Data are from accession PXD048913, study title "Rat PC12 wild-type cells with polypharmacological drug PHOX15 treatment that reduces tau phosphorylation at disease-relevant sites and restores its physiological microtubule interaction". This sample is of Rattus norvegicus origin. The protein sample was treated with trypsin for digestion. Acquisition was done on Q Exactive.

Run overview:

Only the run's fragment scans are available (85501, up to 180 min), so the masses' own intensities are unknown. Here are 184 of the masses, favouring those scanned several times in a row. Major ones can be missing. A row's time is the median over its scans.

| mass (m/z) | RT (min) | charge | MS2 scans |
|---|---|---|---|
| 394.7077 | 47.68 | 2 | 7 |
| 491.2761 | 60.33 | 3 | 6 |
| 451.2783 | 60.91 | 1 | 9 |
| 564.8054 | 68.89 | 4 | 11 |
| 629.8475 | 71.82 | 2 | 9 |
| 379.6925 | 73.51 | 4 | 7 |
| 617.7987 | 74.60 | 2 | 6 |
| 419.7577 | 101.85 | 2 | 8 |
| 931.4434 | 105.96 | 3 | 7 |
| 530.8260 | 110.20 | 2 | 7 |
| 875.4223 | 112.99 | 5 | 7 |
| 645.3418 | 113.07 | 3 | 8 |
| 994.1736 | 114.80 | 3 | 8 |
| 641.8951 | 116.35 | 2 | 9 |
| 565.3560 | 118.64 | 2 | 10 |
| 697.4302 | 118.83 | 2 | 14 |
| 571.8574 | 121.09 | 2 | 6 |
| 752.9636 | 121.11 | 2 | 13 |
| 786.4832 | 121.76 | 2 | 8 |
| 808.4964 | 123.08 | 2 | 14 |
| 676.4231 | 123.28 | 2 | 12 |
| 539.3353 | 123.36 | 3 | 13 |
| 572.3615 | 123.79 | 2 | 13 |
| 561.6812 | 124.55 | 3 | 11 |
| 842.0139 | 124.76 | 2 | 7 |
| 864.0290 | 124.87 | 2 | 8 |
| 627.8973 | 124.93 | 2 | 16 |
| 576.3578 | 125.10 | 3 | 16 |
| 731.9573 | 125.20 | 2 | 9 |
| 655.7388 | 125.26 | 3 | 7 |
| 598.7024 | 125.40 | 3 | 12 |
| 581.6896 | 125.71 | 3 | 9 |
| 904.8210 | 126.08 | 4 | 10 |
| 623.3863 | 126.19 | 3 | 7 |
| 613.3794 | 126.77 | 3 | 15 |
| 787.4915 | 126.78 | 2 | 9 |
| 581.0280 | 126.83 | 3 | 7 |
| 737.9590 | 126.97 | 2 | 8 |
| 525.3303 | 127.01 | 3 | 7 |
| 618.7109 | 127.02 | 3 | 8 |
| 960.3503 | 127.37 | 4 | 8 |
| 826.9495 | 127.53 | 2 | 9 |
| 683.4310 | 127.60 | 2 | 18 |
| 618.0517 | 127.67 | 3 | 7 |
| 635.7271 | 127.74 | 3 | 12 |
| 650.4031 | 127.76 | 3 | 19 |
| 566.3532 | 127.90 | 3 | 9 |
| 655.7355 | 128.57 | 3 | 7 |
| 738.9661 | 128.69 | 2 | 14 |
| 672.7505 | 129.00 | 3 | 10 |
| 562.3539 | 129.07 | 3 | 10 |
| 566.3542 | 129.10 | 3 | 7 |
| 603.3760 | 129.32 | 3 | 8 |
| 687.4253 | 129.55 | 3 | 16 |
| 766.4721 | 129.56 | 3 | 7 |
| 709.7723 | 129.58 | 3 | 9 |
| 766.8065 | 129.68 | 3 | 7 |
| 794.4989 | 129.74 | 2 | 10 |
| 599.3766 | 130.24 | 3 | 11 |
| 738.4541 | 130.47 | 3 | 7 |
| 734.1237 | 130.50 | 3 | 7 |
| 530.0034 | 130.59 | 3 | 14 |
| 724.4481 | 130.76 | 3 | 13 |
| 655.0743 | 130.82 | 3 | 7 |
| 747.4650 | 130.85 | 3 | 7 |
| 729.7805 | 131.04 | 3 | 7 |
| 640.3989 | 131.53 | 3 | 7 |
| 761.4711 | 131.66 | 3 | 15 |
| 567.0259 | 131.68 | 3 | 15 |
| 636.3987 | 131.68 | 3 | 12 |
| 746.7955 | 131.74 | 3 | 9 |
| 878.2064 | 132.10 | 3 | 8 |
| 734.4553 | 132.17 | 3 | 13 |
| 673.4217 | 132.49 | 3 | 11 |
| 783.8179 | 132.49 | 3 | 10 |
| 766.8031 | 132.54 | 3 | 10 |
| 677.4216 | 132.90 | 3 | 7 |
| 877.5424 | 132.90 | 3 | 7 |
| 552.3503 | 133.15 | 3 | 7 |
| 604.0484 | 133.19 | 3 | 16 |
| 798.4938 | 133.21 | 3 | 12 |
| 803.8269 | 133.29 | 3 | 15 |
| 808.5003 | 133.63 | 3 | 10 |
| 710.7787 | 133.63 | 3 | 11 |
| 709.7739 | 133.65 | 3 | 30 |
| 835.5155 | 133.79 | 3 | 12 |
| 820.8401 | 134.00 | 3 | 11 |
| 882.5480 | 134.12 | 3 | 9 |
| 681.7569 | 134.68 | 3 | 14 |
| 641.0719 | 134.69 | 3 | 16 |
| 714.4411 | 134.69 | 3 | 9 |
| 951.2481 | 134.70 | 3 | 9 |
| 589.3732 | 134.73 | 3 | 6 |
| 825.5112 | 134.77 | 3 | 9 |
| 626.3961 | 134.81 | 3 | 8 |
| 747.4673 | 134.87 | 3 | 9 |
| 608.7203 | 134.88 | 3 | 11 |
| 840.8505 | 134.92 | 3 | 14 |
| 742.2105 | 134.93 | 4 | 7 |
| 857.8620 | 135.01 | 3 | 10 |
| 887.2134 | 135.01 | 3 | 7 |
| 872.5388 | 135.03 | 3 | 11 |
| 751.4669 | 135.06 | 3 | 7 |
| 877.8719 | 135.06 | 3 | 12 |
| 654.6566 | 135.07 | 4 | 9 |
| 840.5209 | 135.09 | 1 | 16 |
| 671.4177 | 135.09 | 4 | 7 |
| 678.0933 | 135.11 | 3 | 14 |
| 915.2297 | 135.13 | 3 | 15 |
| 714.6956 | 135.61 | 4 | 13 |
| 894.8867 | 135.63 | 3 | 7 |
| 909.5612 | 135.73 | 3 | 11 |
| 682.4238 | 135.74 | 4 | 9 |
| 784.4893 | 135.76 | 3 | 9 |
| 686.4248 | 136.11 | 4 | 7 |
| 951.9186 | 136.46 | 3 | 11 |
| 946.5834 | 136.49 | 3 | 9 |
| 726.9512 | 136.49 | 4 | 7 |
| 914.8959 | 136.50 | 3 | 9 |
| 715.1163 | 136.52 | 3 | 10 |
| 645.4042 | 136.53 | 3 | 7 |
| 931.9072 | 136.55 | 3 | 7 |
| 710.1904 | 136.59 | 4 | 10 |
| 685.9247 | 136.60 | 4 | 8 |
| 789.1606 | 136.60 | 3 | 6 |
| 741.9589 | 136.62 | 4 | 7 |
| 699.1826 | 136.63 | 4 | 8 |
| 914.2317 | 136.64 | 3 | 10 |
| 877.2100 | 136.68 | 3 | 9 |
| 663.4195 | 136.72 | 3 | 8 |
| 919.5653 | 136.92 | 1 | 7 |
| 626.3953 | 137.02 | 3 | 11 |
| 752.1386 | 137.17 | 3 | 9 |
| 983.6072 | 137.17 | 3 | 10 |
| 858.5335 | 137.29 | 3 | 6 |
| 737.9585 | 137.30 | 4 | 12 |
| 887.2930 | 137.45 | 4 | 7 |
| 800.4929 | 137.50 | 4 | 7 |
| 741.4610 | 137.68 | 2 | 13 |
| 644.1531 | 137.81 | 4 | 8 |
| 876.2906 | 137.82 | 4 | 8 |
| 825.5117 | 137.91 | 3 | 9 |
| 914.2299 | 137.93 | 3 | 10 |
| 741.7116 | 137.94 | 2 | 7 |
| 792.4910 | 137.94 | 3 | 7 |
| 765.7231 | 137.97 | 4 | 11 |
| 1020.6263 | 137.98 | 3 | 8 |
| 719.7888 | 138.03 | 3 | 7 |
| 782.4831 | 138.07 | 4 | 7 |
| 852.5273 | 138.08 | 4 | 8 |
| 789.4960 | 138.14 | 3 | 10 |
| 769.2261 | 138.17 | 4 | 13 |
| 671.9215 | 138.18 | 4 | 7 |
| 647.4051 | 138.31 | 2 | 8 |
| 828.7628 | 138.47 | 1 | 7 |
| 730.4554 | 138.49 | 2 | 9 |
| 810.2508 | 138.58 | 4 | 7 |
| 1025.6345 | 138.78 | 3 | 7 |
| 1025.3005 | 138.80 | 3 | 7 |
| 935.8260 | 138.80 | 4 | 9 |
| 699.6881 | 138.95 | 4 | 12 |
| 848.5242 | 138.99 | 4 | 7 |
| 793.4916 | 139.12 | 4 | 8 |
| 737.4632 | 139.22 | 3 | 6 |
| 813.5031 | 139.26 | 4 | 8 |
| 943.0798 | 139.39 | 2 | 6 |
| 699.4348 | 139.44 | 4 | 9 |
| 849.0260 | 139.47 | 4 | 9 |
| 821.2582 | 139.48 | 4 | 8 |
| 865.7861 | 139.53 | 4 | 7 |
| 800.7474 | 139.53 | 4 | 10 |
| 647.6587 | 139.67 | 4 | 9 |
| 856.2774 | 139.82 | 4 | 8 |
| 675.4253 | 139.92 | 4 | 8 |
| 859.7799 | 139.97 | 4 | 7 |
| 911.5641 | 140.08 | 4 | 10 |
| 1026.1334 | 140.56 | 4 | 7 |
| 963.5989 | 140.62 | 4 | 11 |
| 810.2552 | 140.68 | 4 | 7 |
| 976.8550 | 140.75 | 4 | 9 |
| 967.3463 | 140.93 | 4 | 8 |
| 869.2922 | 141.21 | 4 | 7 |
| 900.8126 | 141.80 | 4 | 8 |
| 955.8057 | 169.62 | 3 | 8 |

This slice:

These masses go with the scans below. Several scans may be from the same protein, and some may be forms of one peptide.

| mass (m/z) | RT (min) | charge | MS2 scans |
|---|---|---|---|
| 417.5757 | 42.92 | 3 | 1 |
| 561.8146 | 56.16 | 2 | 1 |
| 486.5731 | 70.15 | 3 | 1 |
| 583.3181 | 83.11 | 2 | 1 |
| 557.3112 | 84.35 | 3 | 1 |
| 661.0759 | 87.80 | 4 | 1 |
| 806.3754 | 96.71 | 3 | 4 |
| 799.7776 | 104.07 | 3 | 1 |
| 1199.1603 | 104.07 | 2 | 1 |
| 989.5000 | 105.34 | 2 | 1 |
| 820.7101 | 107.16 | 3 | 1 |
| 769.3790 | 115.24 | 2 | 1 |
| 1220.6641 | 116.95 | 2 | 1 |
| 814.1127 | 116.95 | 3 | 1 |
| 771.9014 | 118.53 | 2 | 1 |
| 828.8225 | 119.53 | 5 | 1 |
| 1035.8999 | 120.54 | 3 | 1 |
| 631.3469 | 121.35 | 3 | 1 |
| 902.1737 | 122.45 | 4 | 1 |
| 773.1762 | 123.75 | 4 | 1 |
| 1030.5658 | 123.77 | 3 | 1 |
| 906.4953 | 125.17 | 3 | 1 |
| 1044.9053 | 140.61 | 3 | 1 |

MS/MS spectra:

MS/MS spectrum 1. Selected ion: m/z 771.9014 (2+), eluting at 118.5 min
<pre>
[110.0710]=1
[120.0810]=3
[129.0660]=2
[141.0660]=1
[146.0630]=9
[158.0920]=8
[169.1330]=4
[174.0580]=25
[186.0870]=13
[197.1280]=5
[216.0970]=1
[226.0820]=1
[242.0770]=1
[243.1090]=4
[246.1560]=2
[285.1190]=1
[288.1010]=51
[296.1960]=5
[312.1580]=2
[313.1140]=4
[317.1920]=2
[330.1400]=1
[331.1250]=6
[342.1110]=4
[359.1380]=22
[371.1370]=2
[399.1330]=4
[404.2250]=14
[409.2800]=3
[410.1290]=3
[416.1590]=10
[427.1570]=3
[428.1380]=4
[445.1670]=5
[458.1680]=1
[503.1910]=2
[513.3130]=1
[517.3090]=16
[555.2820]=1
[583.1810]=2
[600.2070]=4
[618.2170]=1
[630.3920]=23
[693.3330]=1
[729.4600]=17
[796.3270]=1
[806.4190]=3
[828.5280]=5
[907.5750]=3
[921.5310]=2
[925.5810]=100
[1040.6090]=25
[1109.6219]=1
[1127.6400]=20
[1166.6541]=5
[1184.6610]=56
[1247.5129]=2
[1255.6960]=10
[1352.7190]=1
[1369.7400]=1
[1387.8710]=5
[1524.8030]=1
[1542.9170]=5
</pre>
Assignment: [+42.0106]-MNAGSDPVVIISAAR
Match probability: 99%
From: Acetyl-CoA acetyltransferase, cytosolic (Acat2, Q5XI22)
Peaks accounted for: 129.0660 [int. AG], 146.0630 [a1], 158.0920 [y1-NH3], 169.1330 [int. PV-CO], 174.0580 [b1], 186.0870 [int. NA], 197.1280 [int. PV], 216.0970 [int. AGS], 243.1090 [int. NAG], 246.1560 [y2], 288.1010 [b2], 296.1960 [int. PVV], 317.1920 [y3], 330.1400 [int. NAGS], 331.1250 [int. AGSD], 342.1110 [b3-NH3], 359.1380 [b3], 399.1330 [b4-NH3], 404.2250 [y4], 409.2800 [int. PVVI], 416.1590 [b4], 503.1910 [b5], 517.3090 [y5], 600.2070 [b6-H2O], 618.2170 [b6], 630.3920 [y6], 729.4600 [y7], 796.3270 [b8-H2O], 828.5280 [y8], 907.5750 [y9-H2O], 925.5810 [y9], 1040.6090 [y10], 1109.6219 [y11-H2O], 1127.6400 [y11], 1166.6541 [y12-H2O], 1184.6610 [y12], 1255.6960 [y13], 1352.7190 [y14-NH3], 1369.7400 [y14]

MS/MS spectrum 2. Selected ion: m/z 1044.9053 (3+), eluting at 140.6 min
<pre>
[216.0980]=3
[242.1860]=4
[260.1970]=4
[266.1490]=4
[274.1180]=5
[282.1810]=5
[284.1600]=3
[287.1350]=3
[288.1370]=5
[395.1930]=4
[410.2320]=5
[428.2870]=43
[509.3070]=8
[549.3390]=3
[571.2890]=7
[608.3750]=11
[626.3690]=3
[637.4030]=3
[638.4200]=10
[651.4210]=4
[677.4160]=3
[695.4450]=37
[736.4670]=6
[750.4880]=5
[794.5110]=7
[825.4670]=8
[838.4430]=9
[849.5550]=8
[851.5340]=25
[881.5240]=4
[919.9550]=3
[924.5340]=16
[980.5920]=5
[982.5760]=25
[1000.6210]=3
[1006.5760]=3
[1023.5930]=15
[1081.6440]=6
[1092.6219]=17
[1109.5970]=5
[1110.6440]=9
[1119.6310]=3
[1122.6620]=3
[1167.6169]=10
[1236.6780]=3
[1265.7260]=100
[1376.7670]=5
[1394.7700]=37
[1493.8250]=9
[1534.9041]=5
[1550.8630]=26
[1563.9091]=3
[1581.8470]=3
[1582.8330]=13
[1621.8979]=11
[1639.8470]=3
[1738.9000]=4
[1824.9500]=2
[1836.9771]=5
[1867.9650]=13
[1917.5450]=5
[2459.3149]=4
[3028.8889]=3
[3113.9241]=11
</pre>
Assignment: [+43.0058]-MLKPLAQVVSWSQAGVEPSVMGVGPIPAIK
Match probability: 70%
From: Acetyl-CoA acetyltransferase, cytosolic (Acat2, Q5XI22), if the peptide is right
Peaks accounted for: 216.0980 [int. SQ], 242.1860 [y2-H2O], 260.1970 [y2], 266.1490 [int. PSV-H2O], 274.1180 [int. SW], 282.1810 [int. PLA], 284.1600 [int. PSV], 287.1350 [int. SQA], 288.1370 [b2], 428.2870 [y4], 509.3070 [int. PLAQV], 571.2890 [int. PSVMGV], 608.3750 [int. PLAQVV], 626.3690 [b5], 638.4200 [y6], 695.4450 [y7], 794.5110 [y8], 825.4670 [b7], 851.5340 [y9], 924.5340 [b8], 982.5760 [y10], 1006.5760 [b9-NH3], 1023.5930 [b9], 1081.6440 [y11], 1092.6219 [b10-H2O], 1110.6440 [b10], 1265.7260 [y13], 1376.7670 [y14-H2O], 1394.7700 [y14], 1493.8250 [y15], 1550.8630 [y16], 1582.8330 [b14], 1621.8979 [y17], 1639.8470 [b15], 1836.9771 [y19], 1867.9650 [b17]

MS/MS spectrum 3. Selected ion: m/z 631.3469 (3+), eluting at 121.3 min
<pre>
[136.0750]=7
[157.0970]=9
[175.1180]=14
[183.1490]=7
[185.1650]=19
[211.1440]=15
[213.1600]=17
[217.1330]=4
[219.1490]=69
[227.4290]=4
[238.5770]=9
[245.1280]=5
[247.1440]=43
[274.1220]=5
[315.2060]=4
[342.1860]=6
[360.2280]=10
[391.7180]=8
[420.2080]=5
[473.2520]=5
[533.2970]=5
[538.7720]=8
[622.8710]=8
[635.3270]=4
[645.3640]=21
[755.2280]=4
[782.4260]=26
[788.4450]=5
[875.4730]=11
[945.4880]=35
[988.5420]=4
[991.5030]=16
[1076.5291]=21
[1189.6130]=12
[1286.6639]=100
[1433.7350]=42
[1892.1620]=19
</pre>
Assignment: FVLVFPLMYHSLNGVR
Match probability: 99%
From: Succinate dehydrogenase cytochrome b560 subunit, mitochondrial (Sdhc, F7FI92)
Peaks accounted for: 136.0750 [imm. Y], 157.0970 [int. GV], 175.1180 [y1], 183.1490 [int. PL-CO], 185.1650 [int. VL-CO], 211.1440 [int. PL], 213.1600 [int. VL], 217.1330 [int. FP-CO], 219.1490 [a2], 245.1280 [int. FP], 247.1440 [b2], 342.1860 [int. PLM], 360.2280 [b3], 391.7180 [y7++], 473.2520 [y8++], 538.7720 [y9++], 635.3270 [y11-NH3++], 645.3640 [y6], 782.4260 [y7], 945.4880 [y8], 1076.5291 [y9], 1189.6130 [y10], 1286.6639 [y11], 1433.7350 [y12]

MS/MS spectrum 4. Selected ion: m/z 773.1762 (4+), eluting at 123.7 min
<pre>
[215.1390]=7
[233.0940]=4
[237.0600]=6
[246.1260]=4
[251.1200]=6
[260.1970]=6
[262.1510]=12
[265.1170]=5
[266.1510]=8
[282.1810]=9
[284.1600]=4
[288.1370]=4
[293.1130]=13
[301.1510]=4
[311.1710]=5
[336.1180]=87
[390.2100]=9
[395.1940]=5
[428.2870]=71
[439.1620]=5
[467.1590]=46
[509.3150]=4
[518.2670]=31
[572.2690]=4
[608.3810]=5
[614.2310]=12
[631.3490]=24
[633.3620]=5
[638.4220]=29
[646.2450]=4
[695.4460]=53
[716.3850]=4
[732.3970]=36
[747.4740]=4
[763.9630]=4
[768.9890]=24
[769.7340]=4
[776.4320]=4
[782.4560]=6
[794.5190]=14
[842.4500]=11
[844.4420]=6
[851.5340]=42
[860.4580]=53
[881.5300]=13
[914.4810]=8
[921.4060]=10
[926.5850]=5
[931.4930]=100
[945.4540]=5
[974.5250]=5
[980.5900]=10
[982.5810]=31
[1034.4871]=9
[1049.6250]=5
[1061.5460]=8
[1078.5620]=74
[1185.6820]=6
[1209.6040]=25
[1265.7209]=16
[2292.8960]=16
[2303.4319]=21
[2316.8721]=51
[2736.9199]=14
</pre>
Assignment: MLKPLAQVVSWSQAGVEPSVMGVGPIPAIK
Match probability: 90%
From: Acetyl-CoA acetyltransferase, cytosolic (Acat2, Q5XI22)
Peaks accounted for: 260.1970 [y2], 266.1510 [int. PSV-H2O], 282.1810 [int. PLA], 284.1600 [int. PSV], 288.1370 [int. VMG], 311.1710 [int. GVGP], 428.2870 [y4], 608.3810 [int. PLAQVV], 633.3620 [y13++], 638.4220 [y6], 695.4460 [y7], 782.4560 [b7], 794.5190 [y8], 851.5340 [y9], 881.5300 [b8], 980.5900 [b9], 982.5810 [y10], 1049.6250 [b10-H2O], 1265.7209 [y13]

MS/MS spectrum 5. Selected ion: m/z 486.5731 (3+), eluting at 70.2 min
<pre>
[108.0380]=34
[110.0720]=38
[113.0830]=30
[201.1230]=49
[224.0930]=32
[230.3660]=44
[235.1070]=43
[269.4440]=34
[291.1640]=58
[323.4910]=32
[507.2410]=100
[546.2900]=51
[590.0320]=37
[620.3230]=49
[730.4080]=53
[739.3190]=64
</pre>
Assignment: DLNHVC[+57.0215]VISESGK
Match probability: 90%
From: Hypoxanthine-guanine phosphoribosyltransferase (Hprt1, P27605)
Peaks accounted for: 110.0720 [imm. H], 201.1230 [a2], 291.1640 [y3], 507.2410 [y5], 620.3230 [y6], 739.3190 [b6]

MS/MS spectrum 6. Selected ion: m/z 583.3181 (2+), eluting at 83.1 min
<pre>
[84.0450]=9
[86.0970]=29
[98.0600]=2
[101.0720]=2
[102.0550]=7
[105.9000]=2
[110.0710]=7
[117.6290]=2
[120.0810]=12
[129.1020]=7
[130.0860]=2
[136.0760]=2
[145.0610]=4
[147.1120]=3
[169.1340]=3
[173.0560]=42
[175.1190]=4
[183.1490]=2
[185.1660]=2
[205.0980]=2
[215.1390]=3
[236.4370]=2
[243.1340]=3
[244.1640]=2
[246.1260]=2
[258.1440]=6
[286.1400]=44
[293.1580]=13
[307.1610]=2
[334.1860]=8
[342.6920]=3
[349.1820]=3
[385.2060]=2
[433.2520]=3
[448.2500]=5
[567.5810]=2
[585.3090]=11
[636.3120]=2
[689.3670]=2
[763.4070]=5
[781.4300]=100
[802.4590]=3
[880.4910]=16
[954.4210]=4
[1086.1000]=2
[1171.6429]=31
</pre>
Assignment: [+43.0058]-EIVPVHVSSR
Match probability: 90%
From: Acetyl-CoA acetyltransferase, cytosolic (Acat2, Q5XI22)
Peaks accounted for: 84.0450 [imm. E-H2O], 86.0970 [imm. L/I], 102.0550 [imm. E], 110.0710 [imm. H], 145.0610 [a1], 173.0560 [b1], 175.1190 [y1], 258.1440 [a2], 286.1400 [b2], 293.1580 [y5++], 334.1860 [int. PVH], 342.6920 [y6++], 349.1820 [y3], 385.2060 [b3], 433.2520 [int. VPVH], 448.2500 [y4], 585.3090 [y5], 781.4300 [y7], 880.4910 [y8]

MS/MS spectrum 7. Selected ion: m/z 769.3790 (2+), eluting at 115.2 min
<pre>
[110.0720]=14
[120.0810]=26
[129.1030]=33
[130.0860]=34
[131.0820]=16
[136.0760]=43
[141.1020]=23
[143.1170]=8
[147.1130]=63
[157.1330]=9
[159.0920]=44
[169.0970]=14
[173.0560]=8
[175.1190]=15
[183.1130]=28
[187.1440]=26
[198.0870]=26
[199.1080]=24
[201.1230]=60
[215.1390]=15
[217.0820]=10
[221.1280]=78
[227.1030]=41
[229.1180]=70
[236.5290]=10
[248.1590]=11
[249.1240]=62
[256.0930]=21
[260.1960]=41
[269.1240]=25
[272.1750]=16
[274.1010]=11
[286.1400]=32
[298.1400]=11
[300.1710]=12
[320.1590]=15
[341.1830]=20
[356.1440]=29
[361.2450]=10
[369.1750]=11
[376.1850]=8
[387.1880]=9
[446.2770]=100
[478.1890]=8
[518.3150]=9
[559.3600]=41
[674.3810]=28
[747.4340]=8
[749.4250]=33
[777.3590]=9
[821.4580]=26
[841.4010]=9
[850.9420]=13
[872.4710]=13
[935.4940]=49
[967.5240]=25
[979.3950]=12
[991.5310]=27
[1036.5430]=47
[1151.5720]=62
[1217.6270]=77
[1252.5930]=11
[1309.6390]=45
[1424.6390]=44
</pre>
Assignment: LDGTDTNFDIWIK
Match probability: 99%
From: Protein SGT1 homolog (Sugt1, B0BN85)
Peaks accounted for: 120.0810 [imm. F], 129.1030 [y1-H2O], 130.0860 [y1-NH3], 147.1130 [y1], 159.0920 [imm. W], 173.0560 [int. DG], 201.1230 [a2], 217.0820 [int. TD], 229.1180 [b2], 256.0930 [int. DGT-H2O], 260.1960 [y2], 272.1750 [int. IW-CO], 274.1010 [int. DGT], 286.1400 [b3], 300.1710 [int. IW], 369.1750 [b4-H2O], 376.1850 [int. FDI], 387.1880 [b4], 446.2770 [y3], 478.1890 [int. DTNF], 559.3600 [y4], 674.3810 [y5], 821.4580 [y6], 935.4940 [y7], 979.3950 [b9], 1036.5430 [y8], 1151.5720 [y9], 1309.6390 [y11]

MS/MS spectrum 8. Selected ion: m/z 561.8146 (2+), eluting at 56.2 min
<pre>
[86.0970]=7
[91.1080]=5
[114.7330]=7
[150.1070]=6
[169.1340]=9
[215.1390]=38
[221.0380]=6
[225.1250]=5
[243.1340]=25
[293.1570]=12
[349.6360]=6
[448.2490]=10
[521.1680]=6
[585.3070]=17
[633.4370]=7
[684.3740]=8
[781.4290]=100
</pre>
Compared with scan 6, the neutral mass is about 43.01 Da lighter. Recurring here: that scan's y4, y5, y5++ and y7. Moved by the same mass: that scan's b2 to 243.1340.
Assignment: EIVPVHVSSR
Match probability: 99%
From: Acetyl-CoA acetyltransferase, cytosolic (Acat2, Q5XI22)
Peaks accounted for: 86.0970 [imm. L/I], 215.1390 [a2], 225.1250 [b2-H2O], 243.1340 [b2], 293.1570 [y5++], 448.2490 [y4], 585.3070 [y5], 684.3740 [y6], 781.4290 [y7]

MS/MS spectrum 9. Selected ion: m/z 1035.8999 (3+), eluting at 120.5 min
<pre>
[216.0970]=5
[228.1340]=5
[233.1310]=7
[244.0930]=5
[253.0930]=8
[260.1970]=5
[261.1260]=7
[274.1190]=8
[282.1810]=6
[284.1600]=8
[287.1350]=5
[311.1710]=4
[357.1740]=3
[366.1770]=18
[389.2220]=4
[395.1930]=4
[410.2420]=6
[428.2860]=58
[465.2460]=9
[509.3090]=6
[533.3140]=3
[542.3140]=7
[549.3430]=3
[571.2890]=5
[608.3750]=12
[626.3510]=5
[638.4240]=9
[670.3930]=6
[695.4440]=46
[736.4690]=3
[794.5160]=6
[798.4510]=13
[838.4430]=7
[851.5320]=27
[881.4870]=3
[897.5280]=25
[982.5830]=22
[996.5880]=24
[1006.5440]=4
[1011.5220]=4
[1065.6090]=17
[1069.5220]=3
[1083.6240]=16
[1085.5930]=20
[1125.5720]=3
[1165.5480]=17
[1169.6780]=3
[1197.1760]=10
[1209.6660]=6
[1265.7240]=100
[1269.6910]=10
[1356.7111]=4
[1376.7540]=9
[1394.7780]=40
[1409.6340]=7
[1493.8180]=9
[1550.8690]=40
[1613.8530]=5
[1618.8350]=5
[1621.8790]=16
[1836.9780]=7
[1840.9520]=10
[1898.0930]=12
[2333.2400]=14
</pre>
Against scan 4, this peptide measures about 16.00 Da heavier. Recurring here: that scan's y2, y4, y6, y7, y8, y9, y10 and y13. Moved by the same mass: scan 4's b7 to 798.4510, b8 to 897.5280, b9 to 996.5880.
Assignment: M[+15.9949]LKPLAQVVSWSQAGVEPSVMGVGPIPAIK
Match probability: 99%
From: Acetyl-CoA acetyltransferase, cytosolic (Acat2, Q5XI22)
Peaks accounted for: 216.0970 [int. SQ], 228.1340 [int. QV], 233.1310 [a2], 260.1970 [y2], 261.1260 [b2], 274.1190 [int. SW], 282.1810 [int. PLA], 284.1600 [int. PSV], 287.1350 [int. SQA], 311.1710 [int. GVGP], 357.1740 [int. AGVE], 389.2220 [b3], 410.2420 [int. PLAQ], 428.2860 [y4], 509.3090 [int. PLAQV], 533.3140 [b10-H2O++], 542.3140 [b10++], 571.2890 [int. PSVMGV], 608.3750 [int. PLAQVV], 626.3510 [b11-H2O++], 638.4240 [y6], 670.3930 [b6], 695.4440 [y7], 794.5160 [y8], 798.4510 [b7], 851.5320 [y9], 897.5280 [b8], 982.5830 [y10], 996.5880 [b9], 1065.6090 [b10-H2O], 1083.6240 [b10], 1209.6660 [y24-H2O++], 1265.7240 [y13], 1269.6910 [b11], 1356.7111 [b12], 1376.7540 [y14-H2O], 1394.7780 [y14], 1493.8180 [y15], 1550.8690 [y16], 1621.8790 [y17], 1836.9780 [y19], 1840.9520 [b17]

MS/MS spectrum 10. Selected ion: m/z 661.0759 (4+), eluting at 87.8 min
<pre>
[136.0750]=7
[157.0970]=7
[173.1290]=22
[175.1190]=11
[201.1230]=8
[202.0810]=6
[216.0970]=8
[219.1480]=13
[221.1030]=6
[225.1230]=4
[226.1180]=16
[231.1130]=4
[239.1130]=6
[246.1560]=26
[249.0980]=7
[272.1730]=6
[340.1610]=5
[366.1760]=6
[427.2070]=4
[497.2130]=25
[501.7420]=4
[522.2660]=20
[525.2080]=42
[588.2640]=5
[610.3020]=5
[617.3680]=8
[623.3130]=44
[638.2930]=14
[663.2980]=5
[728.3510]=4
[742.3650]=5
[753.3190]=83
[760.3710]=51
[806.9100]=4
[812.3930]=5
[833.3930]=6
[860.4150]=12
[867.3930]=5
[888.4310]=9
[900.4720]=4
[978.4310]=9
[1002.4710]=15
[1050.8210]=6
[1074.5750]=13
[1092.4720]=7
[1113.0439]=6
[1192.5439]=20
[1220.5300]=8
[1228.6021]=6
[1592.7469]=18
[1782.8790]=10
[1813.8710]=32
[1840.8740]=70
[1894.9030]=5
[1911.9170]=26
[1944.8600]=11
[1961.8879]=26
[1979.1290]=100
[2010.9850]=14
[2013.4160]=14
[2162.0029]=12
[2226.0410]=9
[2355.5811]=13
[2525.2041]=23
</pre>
Assignment: SITNSQVEVLENC[+57.0215]GHSVVMERPR
Match probability: 90%
From: Monoacylglycerol lipase ABHD6 (Abhd6, Q5XI64)
Peaks accounted for: 173.1290 [a2], 175.1190 [y1], 201.1230 [b2], 272.1730 [y2], 833.3930 [y14-H2O++], 1782.8790 [y15], 1894.9030 [y16-NH3], 1911.9170 [y16], 2010.9850 [y17]

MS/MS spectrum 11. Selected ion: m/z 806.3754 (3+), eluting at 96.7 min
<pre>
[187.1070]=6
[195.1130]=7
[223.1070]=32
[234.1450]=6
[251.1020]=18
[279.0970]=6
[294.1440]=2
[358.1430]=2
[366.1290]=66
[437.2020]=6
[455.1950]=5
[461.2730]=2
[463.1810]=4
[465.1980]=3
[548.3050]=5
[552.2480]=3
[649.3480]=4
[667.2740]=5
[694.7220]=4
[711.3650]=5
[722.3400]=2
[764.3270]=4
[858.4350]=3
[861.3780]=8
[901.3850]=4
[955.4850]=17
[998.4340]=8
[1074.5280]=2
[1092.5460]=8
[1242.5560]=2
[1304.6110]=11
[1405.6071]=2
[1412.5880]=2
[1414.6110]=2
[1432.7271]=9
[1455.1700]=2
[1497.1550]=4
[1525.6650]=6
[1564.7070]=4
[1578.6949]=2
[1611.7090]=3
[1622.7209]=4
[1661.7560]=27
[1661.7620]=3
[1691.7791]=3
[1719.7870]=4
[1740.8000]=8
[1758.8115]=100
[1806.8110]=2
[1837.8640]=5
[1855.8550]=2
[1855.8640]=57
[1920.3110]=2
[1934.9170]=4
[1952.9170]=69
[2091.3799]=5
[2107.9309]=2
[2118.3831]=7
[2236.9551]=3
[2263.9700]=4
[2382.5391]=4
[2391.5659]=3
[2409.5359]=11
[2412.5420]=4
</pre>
Assignment: SYDVPPPPMEPDHPFYSNISK
Match probability: 99%
From: Phosphoglycerate mutase 1 (Pgam1, P25113)
Peaks accounted for: 195.1130 [int. PP], 223.1070 [a2], 234.1450 [y2], 251.1020 [b2], 279.0970 [int. YD], 358.1430 [int. PME], 366.1290 [b3], 437.2020 [a4], 455.1950 [int. PPME], 461.2730 [y4], 465.1980 [b4], 548.3050 [y5], 552.2480 [int. PPPME], 667.2740 [int. PPMEPD], 711.3650 [y6], 858.4350 [y7], 955.4850 [y8], 1074.5280 [y9-H2O], 1092.5460 [y9], 1564.7070 [y13], 1661.7620 [y14], 1740.8000 [y15-H2O], 1758.8115 [y15], 1837.8640 [y16-H2O], 1855.8640 [y16], 1934.9170 [y17-H2O], 1952.9170 [y17]

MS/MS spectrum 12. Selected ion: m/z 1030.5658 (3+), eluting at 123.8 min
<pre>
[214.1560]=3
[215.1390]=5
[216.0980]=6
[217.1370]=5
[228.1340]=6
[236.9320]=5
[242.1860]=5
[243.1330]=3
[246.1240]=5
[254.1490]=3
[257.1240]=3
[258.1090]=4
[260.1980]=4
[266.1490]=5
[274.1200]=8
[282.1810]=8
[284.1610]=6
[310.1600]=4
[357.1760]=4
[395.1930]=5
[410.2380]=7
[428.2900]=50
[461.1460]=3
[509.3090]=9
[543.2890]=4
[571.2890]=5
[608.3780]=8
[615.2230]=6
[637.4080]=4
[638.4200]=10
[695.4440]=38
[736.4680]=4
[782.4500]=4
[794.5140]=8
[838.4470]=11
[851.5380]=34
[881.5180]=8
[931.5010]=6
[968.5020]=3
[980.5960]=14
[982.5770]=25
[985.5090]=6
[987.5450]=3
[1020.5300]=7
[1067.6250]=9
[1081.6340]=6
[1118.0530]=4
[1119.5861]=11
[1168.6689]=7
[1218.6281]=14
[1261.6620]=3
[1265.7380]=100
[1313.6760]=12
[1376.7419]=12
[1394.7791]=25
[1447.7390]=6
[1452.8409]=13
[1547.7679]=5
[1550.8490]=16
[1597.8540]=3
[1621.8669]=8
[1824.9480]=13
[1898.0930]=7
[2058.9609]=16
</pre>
The same neutral mass as scan 4, in a different charge state and at about the same time. Shared peaks include that scan's y2, y4, y6, y7, y8, y9, y10 and y13.
Assignment: MLKPLAQVVSWSQAGVEPSVMGVGPIPAIK
Match probability: 99%
From: Acetyl-CoA acetyltransferase, cytosolic (Acat2, Q5XI22)
Peaks accounted for: 216.0980 [int. SQ], 217.1370 [a2], 228.1340 [int. QV], 242.1860 [y2-H2O], 246.1240 [int. SW-CO], 254.1490 [int. VGP], 257.1240 [int. QAG], 260.1980 [y2], 266.1490 [int. PSV-H2O], 274.1200 [int. SW], 282.1810 [int. PLA], 284.1610 [int. PSV], 357.1760 [int. AGVE], 410.2380 [int. PLAQ], 428.2900 [y4], 509.3090 [int. PLAQV], 571.2890 [int. PSVMGV], 608.3780 [int. PLAQVV], 638.4200 [y6], 695.4440 [y7], 782.4500 [b7], 794.5140 [y8], 851.5380 [y9], 881.5180 [b8], 980.5960 [b9], 982.5770 [y10], 1067.6250 [b10], 1081.6340 [y11], 1168.6689 [y12], 1218.6281 [y24++], 1265.7380 [y13], 1376.7419 [y14-H2O], 1394.7791 [y14], 1550.8490 [y16], 1621.8669 [y17], 1824.9480 [b17]

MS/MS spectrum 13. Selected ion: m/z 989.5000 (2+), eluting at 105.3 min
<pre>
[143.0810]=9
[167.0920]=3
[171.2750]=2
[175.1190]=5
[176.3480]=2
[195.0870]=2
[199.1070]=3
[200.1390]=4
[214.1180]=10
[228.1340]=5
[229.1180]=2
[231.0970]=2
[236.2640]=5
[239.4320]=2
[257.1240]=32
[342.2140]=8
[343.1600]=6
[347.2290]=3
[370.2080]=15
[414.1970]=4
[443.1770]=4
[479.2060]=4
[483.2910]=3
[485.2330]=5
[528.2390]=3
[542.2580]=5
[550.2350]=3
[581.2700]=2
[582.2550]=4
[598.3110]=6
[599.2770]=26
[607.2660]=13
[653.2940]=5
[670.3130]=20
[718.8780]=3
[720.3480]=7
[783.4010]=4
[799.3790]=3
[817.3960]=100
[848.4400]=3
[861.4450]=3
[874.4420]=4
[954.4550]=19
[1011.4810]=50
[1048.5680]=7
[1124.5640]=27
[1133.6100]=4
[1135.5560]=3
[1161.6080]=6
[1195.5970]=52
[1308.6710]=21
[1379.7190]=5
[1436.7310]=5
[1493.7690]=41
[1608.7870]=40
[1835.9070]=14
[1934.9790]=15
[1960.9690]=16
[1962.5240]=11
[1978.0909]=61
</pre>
Assignment: [+43.0058]-VNIDGGAIALGHPLGASGC[+57.0215]R
Match probability: 85%
From: Acetyl-CoA acetyltransferase, cytosolic (Acat2, Q5XI22)
Peaks accounted for: 143.0810 [b1], 167.0920 [int. GH-CO], 175.1190 [y1], 195.0870 [int. GH], 200.1390 [int. NI-CO], 228.1340 [int. NI], 229.1180 [int. ID], 257.1240 [b2], 342.2140 [a3], 343.1600 [int. NID], 370.2080 [b3], 479.2060 [y4], 485.2330 [b4], 542.2580 [b5], 550.2350 [y5], 581.2700 [b6-H2O], 582.2550 [b6-NH3], 598.3110 [y12++], 599.2770 [b6], 607.2660 [y6], 653.2940 [b7-NH3], 670.3130 [b7], 718.8780 [y15++], 720.3480 [y7], 783.4010 [b8], 799.3790 [y8-H2O], 817.3960 [y8], 861.4450 [y18++], 954.4550 [y9], 1011.4810 [y10], 1124.5640 [y11], 1133.6100 [a12], 1161.6080 [b12], 1195.5970 [y12], 1308.6710 [y13], 1379.7190 [y14], 1436.7310 [y15], 1493.7690 [y16], 1608.7870 [y17], 1835.9070 [y19]

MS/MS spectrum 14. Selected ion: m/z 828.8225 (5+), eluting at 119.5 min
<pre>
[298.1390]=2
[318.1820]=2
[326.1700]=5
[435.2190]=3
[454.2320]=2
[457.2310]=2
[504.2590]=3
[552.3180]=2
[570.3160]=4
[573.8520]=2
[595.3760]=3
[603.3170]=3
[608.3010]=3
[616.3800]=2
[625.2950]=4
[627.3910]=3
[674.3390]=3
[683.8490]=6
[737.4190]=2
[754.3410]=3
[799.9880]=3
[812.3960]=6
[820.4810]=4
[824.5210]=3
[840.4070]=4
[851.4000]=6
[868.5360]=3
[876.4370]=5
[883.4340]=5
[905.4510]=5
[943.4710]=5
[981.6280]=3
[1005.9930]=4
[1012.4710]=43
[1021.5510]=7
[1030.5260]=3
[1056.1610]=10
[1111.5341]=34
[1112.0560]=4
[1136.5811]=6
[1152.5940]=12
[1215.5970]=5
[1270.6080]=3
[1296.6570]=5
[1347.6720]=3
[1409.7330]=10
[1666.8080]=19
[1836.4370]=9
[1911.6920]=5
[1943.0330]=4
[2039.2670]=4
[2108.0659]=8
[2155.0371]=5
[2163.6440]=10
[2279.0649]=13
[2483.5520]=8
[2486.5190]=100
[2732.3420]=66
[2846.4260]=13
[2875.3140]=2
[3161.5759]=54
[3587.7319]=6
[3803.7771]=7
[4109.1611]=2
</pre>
Assignment: SVHPYEVAEVIALPVEQGNPPYLHWVHQVTESVSGSGK
Match probability: 90%
From: Protein CutA (Cuta, Q6MGD0)
Peaks accounted for: 326.1700 [int. PVE], 435.2190 [y5], 454.2320 [int. PVEQ], 603.3170 [y7-H2O], 608.3010 [y12++], 625.2950 [int. PVEQGN], 812.3960 [b7], 851.4000 [y9], 883.4340 [b8], 1005.9930 [y18++], 1012.4710 [b9], 1111.5341 [b10], 1215.5970 [y12], 1296.6570 [y13-H2O], 2108.0659 [y19], 2732.3420 [y25]

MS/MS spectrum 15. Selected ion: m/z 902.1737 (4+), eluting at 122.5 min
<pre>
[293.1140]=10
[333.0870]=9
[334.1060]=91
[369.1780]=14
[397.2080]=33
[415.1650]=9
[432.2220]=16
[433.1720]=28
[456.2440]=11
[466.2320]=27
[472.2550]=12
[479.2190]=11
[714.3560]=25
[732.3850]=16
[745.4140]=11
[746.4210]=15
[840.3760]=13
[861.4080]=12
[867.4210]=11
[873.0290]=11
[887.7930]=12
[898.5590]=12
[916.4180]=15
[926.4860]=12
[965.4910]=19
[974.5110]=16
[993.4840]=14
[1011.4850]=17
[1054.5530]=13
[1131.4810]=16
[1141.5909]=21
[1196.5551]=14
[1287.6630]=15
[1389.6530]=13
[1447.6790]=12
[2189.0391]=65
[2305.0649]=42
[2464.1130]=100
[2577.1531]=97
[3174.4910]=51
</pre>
Assignment: M[+15.9949]GEVPLADSILC[+57.0215]DGLTDAFHNYHMGITAENVAK
Match probability: 90%
From: Acetyl-CoA acetyltransferase, cytosolic (Acat2, Q5XI22)
Peaks accounted for: 333.0870 [int. C[+57.0215]DG], 334.1060 [b3], 369.1780 [b4-CH4SO], 397.2080 [int. PLAD], 415.1650 [b4-H2O], 433.1720 [b4], 466.2320 [b5-CH4SO], 714.3560 [b7], 732.3850 [y7], 916.4180 [b9], 965.4910 [b10-CH4SO], 1011.4850 [b10-H2O], 1447.6790 [y13], 2189.0391 [y20], 2464.1130 [y22], 2577.1531 [y23]

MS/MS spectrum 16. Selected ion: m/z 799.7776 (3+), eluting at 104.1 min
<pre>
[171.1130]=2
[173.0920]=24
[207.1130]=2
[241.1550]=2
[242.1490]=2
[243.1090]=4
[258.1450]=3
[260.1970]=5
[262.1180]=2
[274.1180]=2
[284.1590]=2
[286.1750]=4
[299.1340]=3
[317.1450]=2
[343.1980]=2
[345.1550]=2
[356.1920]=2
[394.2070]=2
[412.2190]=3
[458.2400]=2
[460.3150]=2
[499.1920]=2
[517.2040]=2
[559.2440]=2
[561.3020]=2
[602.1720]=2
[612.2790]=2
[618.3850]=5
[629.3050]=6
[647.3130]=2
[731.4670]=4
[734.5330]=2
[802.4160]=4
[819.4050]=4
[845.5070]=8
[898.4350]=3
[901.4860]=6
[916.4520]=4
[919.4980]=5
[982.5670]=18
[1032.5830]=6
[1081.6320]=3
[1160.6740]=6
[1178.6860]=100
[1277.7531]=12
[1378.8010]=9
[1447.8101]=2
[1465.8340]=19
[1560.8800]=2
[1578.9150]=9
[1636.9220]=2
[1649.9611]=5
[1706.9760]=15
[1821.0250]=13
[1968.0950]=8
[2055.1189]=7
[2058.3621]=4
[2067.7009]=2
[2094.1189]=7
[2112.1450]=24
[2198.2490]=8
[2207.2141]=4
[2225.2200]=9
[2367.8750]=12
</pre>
Assignment: TAIGSFNGALSTVPVHNLGTTVIK
Match probability: 99%
From: Acetyl-CoA acetyltransferase, cytosolic (Acat2, Q5XI22)
Peaks accounted for: 171.1130 [int. IG], 173.0920 [b2], 242.1490 [int. AIG], 243.1090 [int. NGA], 258.1450 [int. IGS], 260.1970 [y2], 262.1180 [int. FN], 286.1750 [b3], 343.1980 [b4], 356.1920 [int. NGAL], 412.2190 [b5-H2O], 460.3150 [y4], 618.3850 [y6], 731.4670 [y7], 819.4050 [b9], 845.5070 [y8], 982.5670 [y9], 1081.6320 [y10], 1160.6740 [y11-H2O], 1178.6860 [y11], 1277.7531 [y12], 1378.8010 [y13], 1447.8101 [y14-H2O], 1465.8340 [y14], 1578.9150 [y15], 1649.9611 [y16], 1706.9760 [y17], 1821.0250 [y18], 1968.0950 [y19], 2055.1189 [y20], 2094.1189 [y21-H2O], 2112.1450 [y21], 2207.2141 [y22-H2O], 2225.2200 [y22]

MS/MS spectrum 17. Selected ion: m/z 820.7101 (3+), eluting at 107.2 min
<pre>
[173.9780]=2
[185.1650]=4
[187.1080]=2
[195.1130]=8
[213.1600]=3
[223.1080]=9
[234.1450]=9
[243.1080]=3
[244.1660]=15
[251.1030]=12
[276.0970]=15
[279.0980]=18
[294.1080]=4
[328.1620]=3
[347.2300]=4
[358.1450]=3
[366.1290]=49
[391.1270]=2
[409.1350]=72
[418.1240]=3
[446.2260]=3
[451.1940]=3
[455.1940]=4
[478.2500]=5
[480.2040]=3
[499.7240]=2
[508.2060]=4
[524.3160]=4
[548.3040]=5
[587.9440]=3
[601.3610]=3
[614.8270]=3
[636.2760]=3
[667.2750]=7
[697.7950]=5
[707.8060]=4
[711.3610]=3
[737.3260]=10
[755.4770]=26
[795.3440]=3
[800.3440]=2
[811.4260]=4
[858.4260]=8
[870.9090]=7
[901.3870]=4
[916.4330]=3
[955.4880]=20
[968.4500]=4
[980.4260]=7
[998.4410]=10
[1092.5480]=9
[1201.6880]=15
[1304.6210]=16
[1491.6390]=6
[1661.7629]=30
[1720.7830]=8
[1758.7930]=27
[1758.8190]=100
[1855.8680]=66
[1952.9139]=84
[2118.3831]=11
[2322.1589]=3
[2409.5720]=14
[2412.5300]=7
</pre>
Relative to scan 11, this peptide measures about 43.00 Da heavier. The peaks in common include scan 11's y6, y7, y8, y9, y14, y15, y16 and y17. Shifted by that mass: scan 11's b2 to 294.1080, b3 to 409.1350, b4 to 508.2060.
Assignment: [+43.0058]-SYDVPPPPMEPDHPFYSNISK
Match probability: 90%
From: Phosphoglycerate mutase 1 (Pgam1, P25113)
Peaks accounted for: 195.1130 [int. PP], 223.1080 [int. YS-CO], 234.1450 [y2], 251.1030 [int. YS], 276.0970 [b2-H2O], 279.0980 [int. YD], 294.1080 [b2], 347.2300 [y3], 358.1450 [int. PME], 391.1270 [b3-H2O], 409.1350 [b3], 455.1940 [int. PPME], 478.2500 [y8++], 508.2060 [b4], 548.3040 [y5], 667.2750 [int. PPMEPD], 711.3610 [y6], 858.4260 [y7], 870.9090 [y15-H2O++], 955.4880 [y8], 968.4500 [y17-NH3++], 1092.5480 [y9], 1304.6210 [y11], 1661.7629 [y14], 1758.8190 [y15], 1855.8680 [y16], 1952.9139 [y17]

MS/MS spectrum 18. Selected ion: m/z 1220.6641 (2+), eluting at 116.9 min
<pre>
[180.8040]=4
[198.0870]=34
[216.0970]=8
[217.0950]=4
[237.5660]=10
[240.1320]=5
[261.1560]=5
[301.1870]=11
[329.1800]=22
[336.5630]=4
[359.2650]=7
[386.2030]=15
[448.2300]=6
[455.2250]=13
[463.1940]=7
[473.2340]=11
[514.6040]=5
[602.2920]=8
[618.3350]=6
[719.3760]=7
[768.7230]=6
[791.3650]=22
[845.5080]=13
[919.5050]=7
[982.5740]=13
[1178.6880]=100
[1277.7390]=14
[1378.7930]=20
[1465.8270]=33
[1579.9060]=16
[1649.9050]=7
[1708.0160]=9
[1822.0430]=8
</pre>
Compared with scan 16, this peptide measures about 43.00 Da heavier. Recurring here: scan 16's y8, y9, y11, y12, y13 and y14. Moved by the same mass: that scan's b2 to 216.0970, b3 to 329.1800, b4 to 386.2030.
Assignment: [+43.0058]-TAIGSFNGALSTVPVHNLGTTVIK
Match probability: 90%
From: Acetyl-CoA acetyltransferase, cytosolic (Acat2, Q5XI22)
Peaks accounted for: 198.0870 [b2-H2O], 216.0970 [b2], 301.1870 [a3], 329.1800 [b3], 359.2650 [y3], 386.2030 [b4], 448.2300 [int. PVHN], 455.2250 [b5-H2O], 473.2340 [b5], 602.2920 [b6-H2O], 618.3350 [int. PVHNLG], 791.3650 [b8], 845.5080 [y8], 982.5740 [y9], 1178.6880 [y11], 1277.7390 [y12], 1378.7930 [y13], 1465.8270 [y14]

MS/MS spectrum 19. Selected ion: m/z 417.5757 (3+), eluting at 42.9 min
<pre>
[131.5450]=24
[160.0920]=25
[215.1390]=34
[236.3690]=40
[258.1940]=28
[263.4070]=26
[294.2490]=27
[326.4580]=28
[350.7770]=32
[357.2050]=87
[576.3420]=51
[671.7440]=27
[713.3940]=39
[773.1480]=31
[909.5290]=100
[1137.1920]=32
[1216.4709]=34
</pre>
Compared with scan 8, the neutral mass is about 128.09 Da heavier. Shifted by that mass, divided by the ion's charge: that scan's y4 to 576.3420 (y5 here), y5 to 713.3940 (y6 here), y5++ to 357.2050 (y6++ here), y7 to 909.5290 (y8 here).
Assignment: EIVPVHVSSRK
Match probability: 90%
From: Acetyl-CoA acetyltransferase, cytosolic (Acat2, Q5XI22)
Peaks accounted for: 215.1390 [a2], 357.2050 [y6++], 576.3420 [y5], 713.3940 [y6], 909.5290 [y8]

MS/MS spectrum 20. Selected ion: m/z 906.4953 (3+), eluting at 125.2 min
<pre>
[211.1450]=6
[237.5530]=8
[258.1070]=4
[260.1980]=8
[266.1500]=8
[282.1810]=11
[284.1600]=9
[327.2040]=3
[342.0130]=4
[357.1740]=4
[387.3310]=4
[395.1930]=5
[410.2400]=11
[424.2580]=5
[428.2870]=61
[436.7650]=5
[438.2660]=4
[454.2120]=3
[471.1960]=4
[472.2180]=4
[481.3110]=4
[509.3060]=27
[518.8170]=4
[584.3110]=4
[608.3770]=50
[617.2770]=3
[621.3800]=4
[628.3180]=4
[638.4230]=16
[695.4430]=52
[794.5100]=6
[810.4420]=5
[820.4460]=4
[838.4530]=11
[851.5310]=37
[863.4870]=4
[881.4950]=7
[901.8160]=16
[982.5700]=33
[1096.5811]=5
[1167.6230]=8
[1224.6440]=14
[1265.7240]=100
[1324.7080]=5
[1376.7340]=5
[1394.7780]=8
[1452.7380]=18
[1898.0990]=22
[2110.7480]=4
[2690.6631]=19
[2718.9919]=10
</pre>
Against scan 12, this peptide measures about 372.21 Da lighter. Shared peaks include that scan's y4, y6, y7, y8, y9, y10, y13 and y14. Shifted by that mass: that scan's b7 to 410.2400 (b4 here), b8 to 509.3060 (b5 here), b9 to 608.3770 (b6 here), b17 to 1452.7380 (b14 here).
Assignment: PLAQVVSWSQAGVEPSVMGVGPIPAIK
Match probability: 99%
From: Acetyl-CoA acetyltransferase, cytosolic (Acat2, Q5XI22)
Peaks accounted for: 211.1450 [b2], 260.1980 [y2], 266.1500 [int. PSV-H2O], 282.1810 [b3], 284.1600 [int. PSV], 327.2040 [int. QVV], 357.1740 [int. AGVE], 410.2400 [b4], 428.2870 [y4], 481.3110 [a5], 509.3060 [b5], 608.3770 [b6], 638.4230 [y6], 695.4430 [y7], 794.5100 [y8], 851.5310 [y9], 863.4870 [b8-H2O], 881.4950 [b8], 982.5700 [y10], 1096.5811 [b10], 1167.6230 [b11], 1224.6440 [b12], 1265.7240 [y13], 1376.7340 [y14-H2O], 1394.7780 [y14], 1452.7380 [b14]

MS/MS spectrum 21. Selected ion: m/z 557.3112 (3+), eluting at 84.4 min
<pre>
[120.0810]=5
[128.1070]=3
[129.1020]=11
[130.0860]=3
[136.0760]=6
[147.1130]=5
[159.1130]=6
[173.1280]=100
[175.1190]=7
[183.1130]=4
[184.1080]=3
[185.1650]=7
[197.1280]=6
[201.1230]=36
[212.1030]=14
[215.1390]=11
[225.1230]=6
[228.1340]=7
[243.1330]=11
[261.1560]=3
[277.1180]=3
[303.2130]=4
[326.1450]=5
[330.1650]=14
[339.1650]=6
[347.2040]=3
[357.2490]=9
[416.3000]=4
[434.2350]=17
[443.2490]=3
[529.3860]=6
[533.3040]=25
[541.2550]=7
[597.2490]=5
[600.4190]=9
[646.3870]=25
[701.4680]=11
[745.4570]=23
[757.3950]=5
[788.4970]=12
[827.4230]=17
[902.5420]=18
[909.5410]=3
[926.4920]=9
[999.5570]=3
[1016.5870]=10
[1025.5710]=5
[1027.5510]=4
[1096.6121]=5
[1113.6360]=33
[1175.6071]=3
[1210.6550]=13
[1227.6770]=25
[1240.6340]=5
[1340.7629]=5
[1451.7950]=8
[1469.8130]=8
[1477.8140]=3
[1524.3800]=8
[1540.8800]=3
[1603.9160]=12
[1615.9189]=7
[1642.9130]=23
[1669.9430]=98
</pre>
Assignment: SLELNPNNSTALLRK
Match probability: 99%
From: Protein SGT1 homolog (Sugt1, B0BN85)
Peaks accounted for: 129.1020 [y1-H2O], 130.0860 [y1-NH3], 147.1130 [y1], 173.1280 [a2], 183.1130 [b2-H2O], 184.1080 [int. NP-CO], 201.1230 [b2], 212.1030 [int. NP], 215.1390 [int. LE-CO], 225.1230 [int. LE-H2O], 228.1340 [int. LN], 243.1330 [int. LE], 303.2130 [y2], 326.1450 [int. NPN], 330.1650 [b3], 416.3000 [y3], 443.2490 [b4], 529.3860 [y4], 600.4190 [y5], 701.4680 [y6], 788.4970 [y7], 902.5420 [y8], 999.5570 [y9-NH3], 1016.5870 [y9], 1096.6121 [y10-NH3], 1113.6360 [y10], 1210.6550 [y11-NH3], 1227.6770 [y11], 1340.7629 [y12], 1451.7950 [y13-H2O], 1469.8130 [y13]

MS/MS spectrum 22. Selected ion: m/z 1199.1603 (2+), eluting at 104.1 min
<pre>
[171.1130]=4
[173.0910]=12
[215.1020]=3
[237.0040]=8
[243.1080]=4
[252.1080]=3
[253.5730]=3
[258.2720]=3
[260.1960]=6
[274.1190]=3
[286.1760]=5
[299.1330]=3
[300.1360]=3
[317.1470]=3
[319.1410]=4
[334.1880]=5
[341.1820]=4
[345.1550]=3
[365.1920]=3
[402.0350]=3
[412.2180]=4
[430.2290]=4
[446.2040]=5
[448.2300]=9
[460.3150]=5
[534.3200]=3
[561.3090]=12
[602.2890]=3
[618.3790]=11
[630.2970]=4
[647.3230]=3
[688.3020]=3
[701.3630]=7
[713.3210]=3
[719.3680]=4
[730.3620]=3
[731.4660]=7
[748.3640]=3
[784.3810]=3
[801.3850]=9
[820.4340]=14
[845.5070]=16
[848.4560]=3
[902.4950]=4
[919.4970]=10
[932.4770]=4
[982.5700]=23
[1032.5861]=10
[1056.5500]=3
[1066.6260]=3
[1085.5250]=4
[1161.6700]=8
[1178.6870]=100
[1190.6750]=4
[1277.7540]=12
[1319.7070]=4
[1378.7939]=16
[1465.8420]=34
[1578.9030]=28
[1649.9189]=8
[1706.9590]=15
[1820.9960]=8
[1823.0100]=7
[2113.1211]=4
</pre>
The same neutral mass as scan 16, in a different charge state and at about the same time. The peaks in common include that scan's y9, y11, y12, y13, y14, y15, y17 and y18.
Assignment: TAIGSFNGALSTVPVHNLGTTVIK
Match probability: 99%
From: Acetyl-CoA acetyltransferase, cytosolic (Acat2, Q5XI22)
Peaks accounted for: 171.1130 [int. IG], 173.0910 [b2], 243.1080 [int. NGA], 252.1080 [int. HN], 260.1960 [y2], 286.1760 [b3], 319.1410 [int. FNG], 334.1880 [int. PVH], 365.1920 [int. HNL], 412.2180 [b5-H2O], 430.2290 [b5], 448.2300 [int. PVHN], 460.3150 [y4], 561.3090 [int. PVHNL], 618.3790 [y6], 730.3620 [b8-H2O], 731.4660 [y7], 748.3640 [b8], 801.3850 [b9-H2O], 845.5070 [y8], 902.4950 [y18-NH3++], 932.4770 [b10], 982.5700 [y9], 1161.6700 [y11-NH3], 1178.6870 [y11], 1277.7540 [y12], 1378.7939 [y13], 1465.8420 [y14], 1578.9030 [y15], 1706.9590 [y17], 1820.9960 [y18]

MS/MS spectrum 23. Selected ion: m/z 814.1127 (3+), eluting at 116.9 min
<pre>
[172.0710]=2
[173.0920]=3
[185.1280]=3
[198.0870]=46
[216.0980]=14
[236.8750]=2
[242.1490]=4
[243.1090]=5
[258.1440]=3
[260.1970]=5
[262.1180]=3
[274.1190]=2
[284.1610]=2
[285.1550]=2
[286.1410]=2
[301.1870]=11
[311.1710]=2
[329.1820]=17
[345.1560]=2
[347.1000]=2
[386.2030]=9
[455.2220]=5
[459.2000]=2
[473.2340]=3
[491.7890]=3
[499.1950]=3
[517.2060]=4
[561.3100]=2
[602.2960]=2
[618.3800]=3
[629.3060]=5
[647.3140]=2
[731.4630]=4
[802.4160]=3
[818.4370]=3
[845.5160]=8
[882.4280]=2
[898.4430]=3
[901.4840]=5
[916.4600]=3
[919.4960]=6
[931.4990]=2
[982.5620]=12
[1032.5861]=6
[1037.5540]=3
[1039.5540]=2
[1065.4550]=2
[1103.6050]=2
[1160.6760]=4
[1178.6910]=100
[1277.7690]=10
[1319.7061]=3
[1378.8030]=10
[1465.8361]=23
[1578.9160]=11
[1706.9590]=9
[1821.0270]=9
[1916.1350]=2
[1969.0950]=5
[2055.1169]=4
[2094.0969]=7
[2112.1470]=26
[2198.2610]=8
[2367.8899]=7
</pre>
Same neutral mass as scan 18, in a different charge state and at about the same time. Recurring here: that scan's b3, b4, b5, y8, y9, y11, y13 and y14.
Assignment: [+43.0058]-TAIGSFNGALSTVPVHNLGTTVIK
Match probability: 90%
From: Acetyl-CoA acetyltransferase, cytosolic (Acat2, Q5XI22)
Peaks accounted for: 172.0710 [int. NG], 185.1280 [int. AI], 198.0870 [b2-H2O], 216.0980 [b2], 242.1490 [int. AIG], 243.1090 [int. NGA], 258.1440 [int. IGS], 260.1970 [y2], 262.1180 [int. FN], 285.1550 [int. NLG], 301.1870 [a3], 311.1710 [b3-H2O], 329.1820 [b3], 386.2030 [b4], 455.2220 [b5-H2O], 473.2340 [b5], 491.7890 [y9++], 561.3100 [int. PVHNL], 602.2960 [b6-H2O], 618.3800 [y6], 731.4630 [y7], 845.5160 [y8], 982.5620 [y9], 1160.6760 [y11-H2O], 1178.6910 [y11], 1277.7690 [y12], 1378.8030 [y13], 1465.8361 [y14], 1578.9160 [y15], 1706.9590 [y17], 1821.0270 [y18], 2055.1169 [y20], 2112.1470 [y21]

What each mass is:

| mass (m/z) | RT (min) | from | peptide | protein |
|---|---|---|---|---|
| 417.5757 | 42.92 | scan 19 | EIVPVHVSSRK | Acat2 |
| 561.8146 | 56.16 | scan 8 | EIVPVHVSSR | Acat2 |
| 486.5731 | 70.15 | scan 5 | DLNHVC[+57.0215]VISESGK | Hprt1 |
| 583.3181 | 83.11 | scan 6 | [+43.0058]-EIVPVHVSSR | Acat2 |
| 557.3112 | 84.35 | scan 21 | SLELNPNNSTALLRK | Sugt1 |
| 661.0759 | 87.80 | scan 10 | SITNSQVEVLENC[+57.0215]GHSVVMERPR | Abhd6 |
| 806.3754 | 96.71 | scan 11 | SYDVPPPPMEPDHPFYSNISK | Pgam1 |
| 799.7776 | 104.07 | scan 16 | TAIGSFNGALSTVPVHNLGTTVIK | Acat2 |
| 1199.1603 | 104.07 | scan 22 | TAIGSFNGALSTVPVHNLGTTVIK | Acat2 |
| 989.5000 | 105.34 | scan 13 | [+43.0058]-VNIDGGAIALGHPLGASGC[+57.0215]R | Acat2 |
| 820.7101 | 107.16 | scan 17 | [+43.0058]-SYDVPPPPMEPDHPFYSNISK | Pgam1 |
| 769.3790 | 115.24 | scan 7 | LDGTDTNFDIWIK | Sugt1 |
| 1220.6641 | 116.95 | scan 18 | [+43.0058]-TAIGSFNGALSTVPVHNLGTTVIK | Acat2 |
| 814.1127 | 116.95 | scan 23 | [+43.0058]-TAIGSFNGALSTVPVHNLGTTVIK | Acat2 |
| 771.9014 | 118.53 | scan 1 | [+42.0106]-MNAGSDPVVIISAAR | Acat2 |
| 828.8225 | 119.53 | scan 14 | SVHPYEVAEVIALPVEQGNPPYLHWVHQVTESVSGSGK | Cuta |
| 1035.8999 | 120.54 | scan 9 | M[+15.9949]LKPLAQVVSWSQAGVEPSVMGVGPIPAIK | Acat2 |
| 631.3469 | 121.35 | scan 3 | FVLVFPLMYHSLNGVR | Sdhc |
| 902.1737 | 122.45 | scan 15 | M[+15.9949]GEVPLADSILC[+57.0215]DGLTDAFHNYHMGITAENVAK | Acat2 |
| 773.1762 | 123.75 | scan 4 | MLKPLAQVVSWSQAGVEPSVMGVGPIPAIK | Acat2 |
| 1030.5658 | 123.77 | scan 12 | MLKPLAQVVSWSQAGVEPSVMGVGPIPAIK | Acat2 |
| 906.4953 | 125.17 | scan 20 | PLAQVVSWSQAGVEPSVMGVGPIPAIK | Acat2 |
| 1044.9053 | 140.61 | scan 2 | [+43.0058]-MLKPLAQVVSWSQAGVEPSVMGVGPIPAIK (uncertain) | Acat2, if the peptide is right |

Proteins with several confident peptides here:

- Scans 1, 4, 6, 8, 9, 12, 13, 15, 16, 18, 19, 20, 22 and 23: 8 peptides of Acetyl-CoA acetyltransferase, cytosolic (Acat2, Q5XI22). These scans cover residues 1-39, 137-169, 201-211, 273-302 and 342-361 of its 397 residues. Scan 2 may belong here too.
- Scans 7 and 21: 2 peptides of Protein SGT1 homolog (Sugt1, B0BN85). These scans cover residues 71-85 and 108-120 of its 336 residues.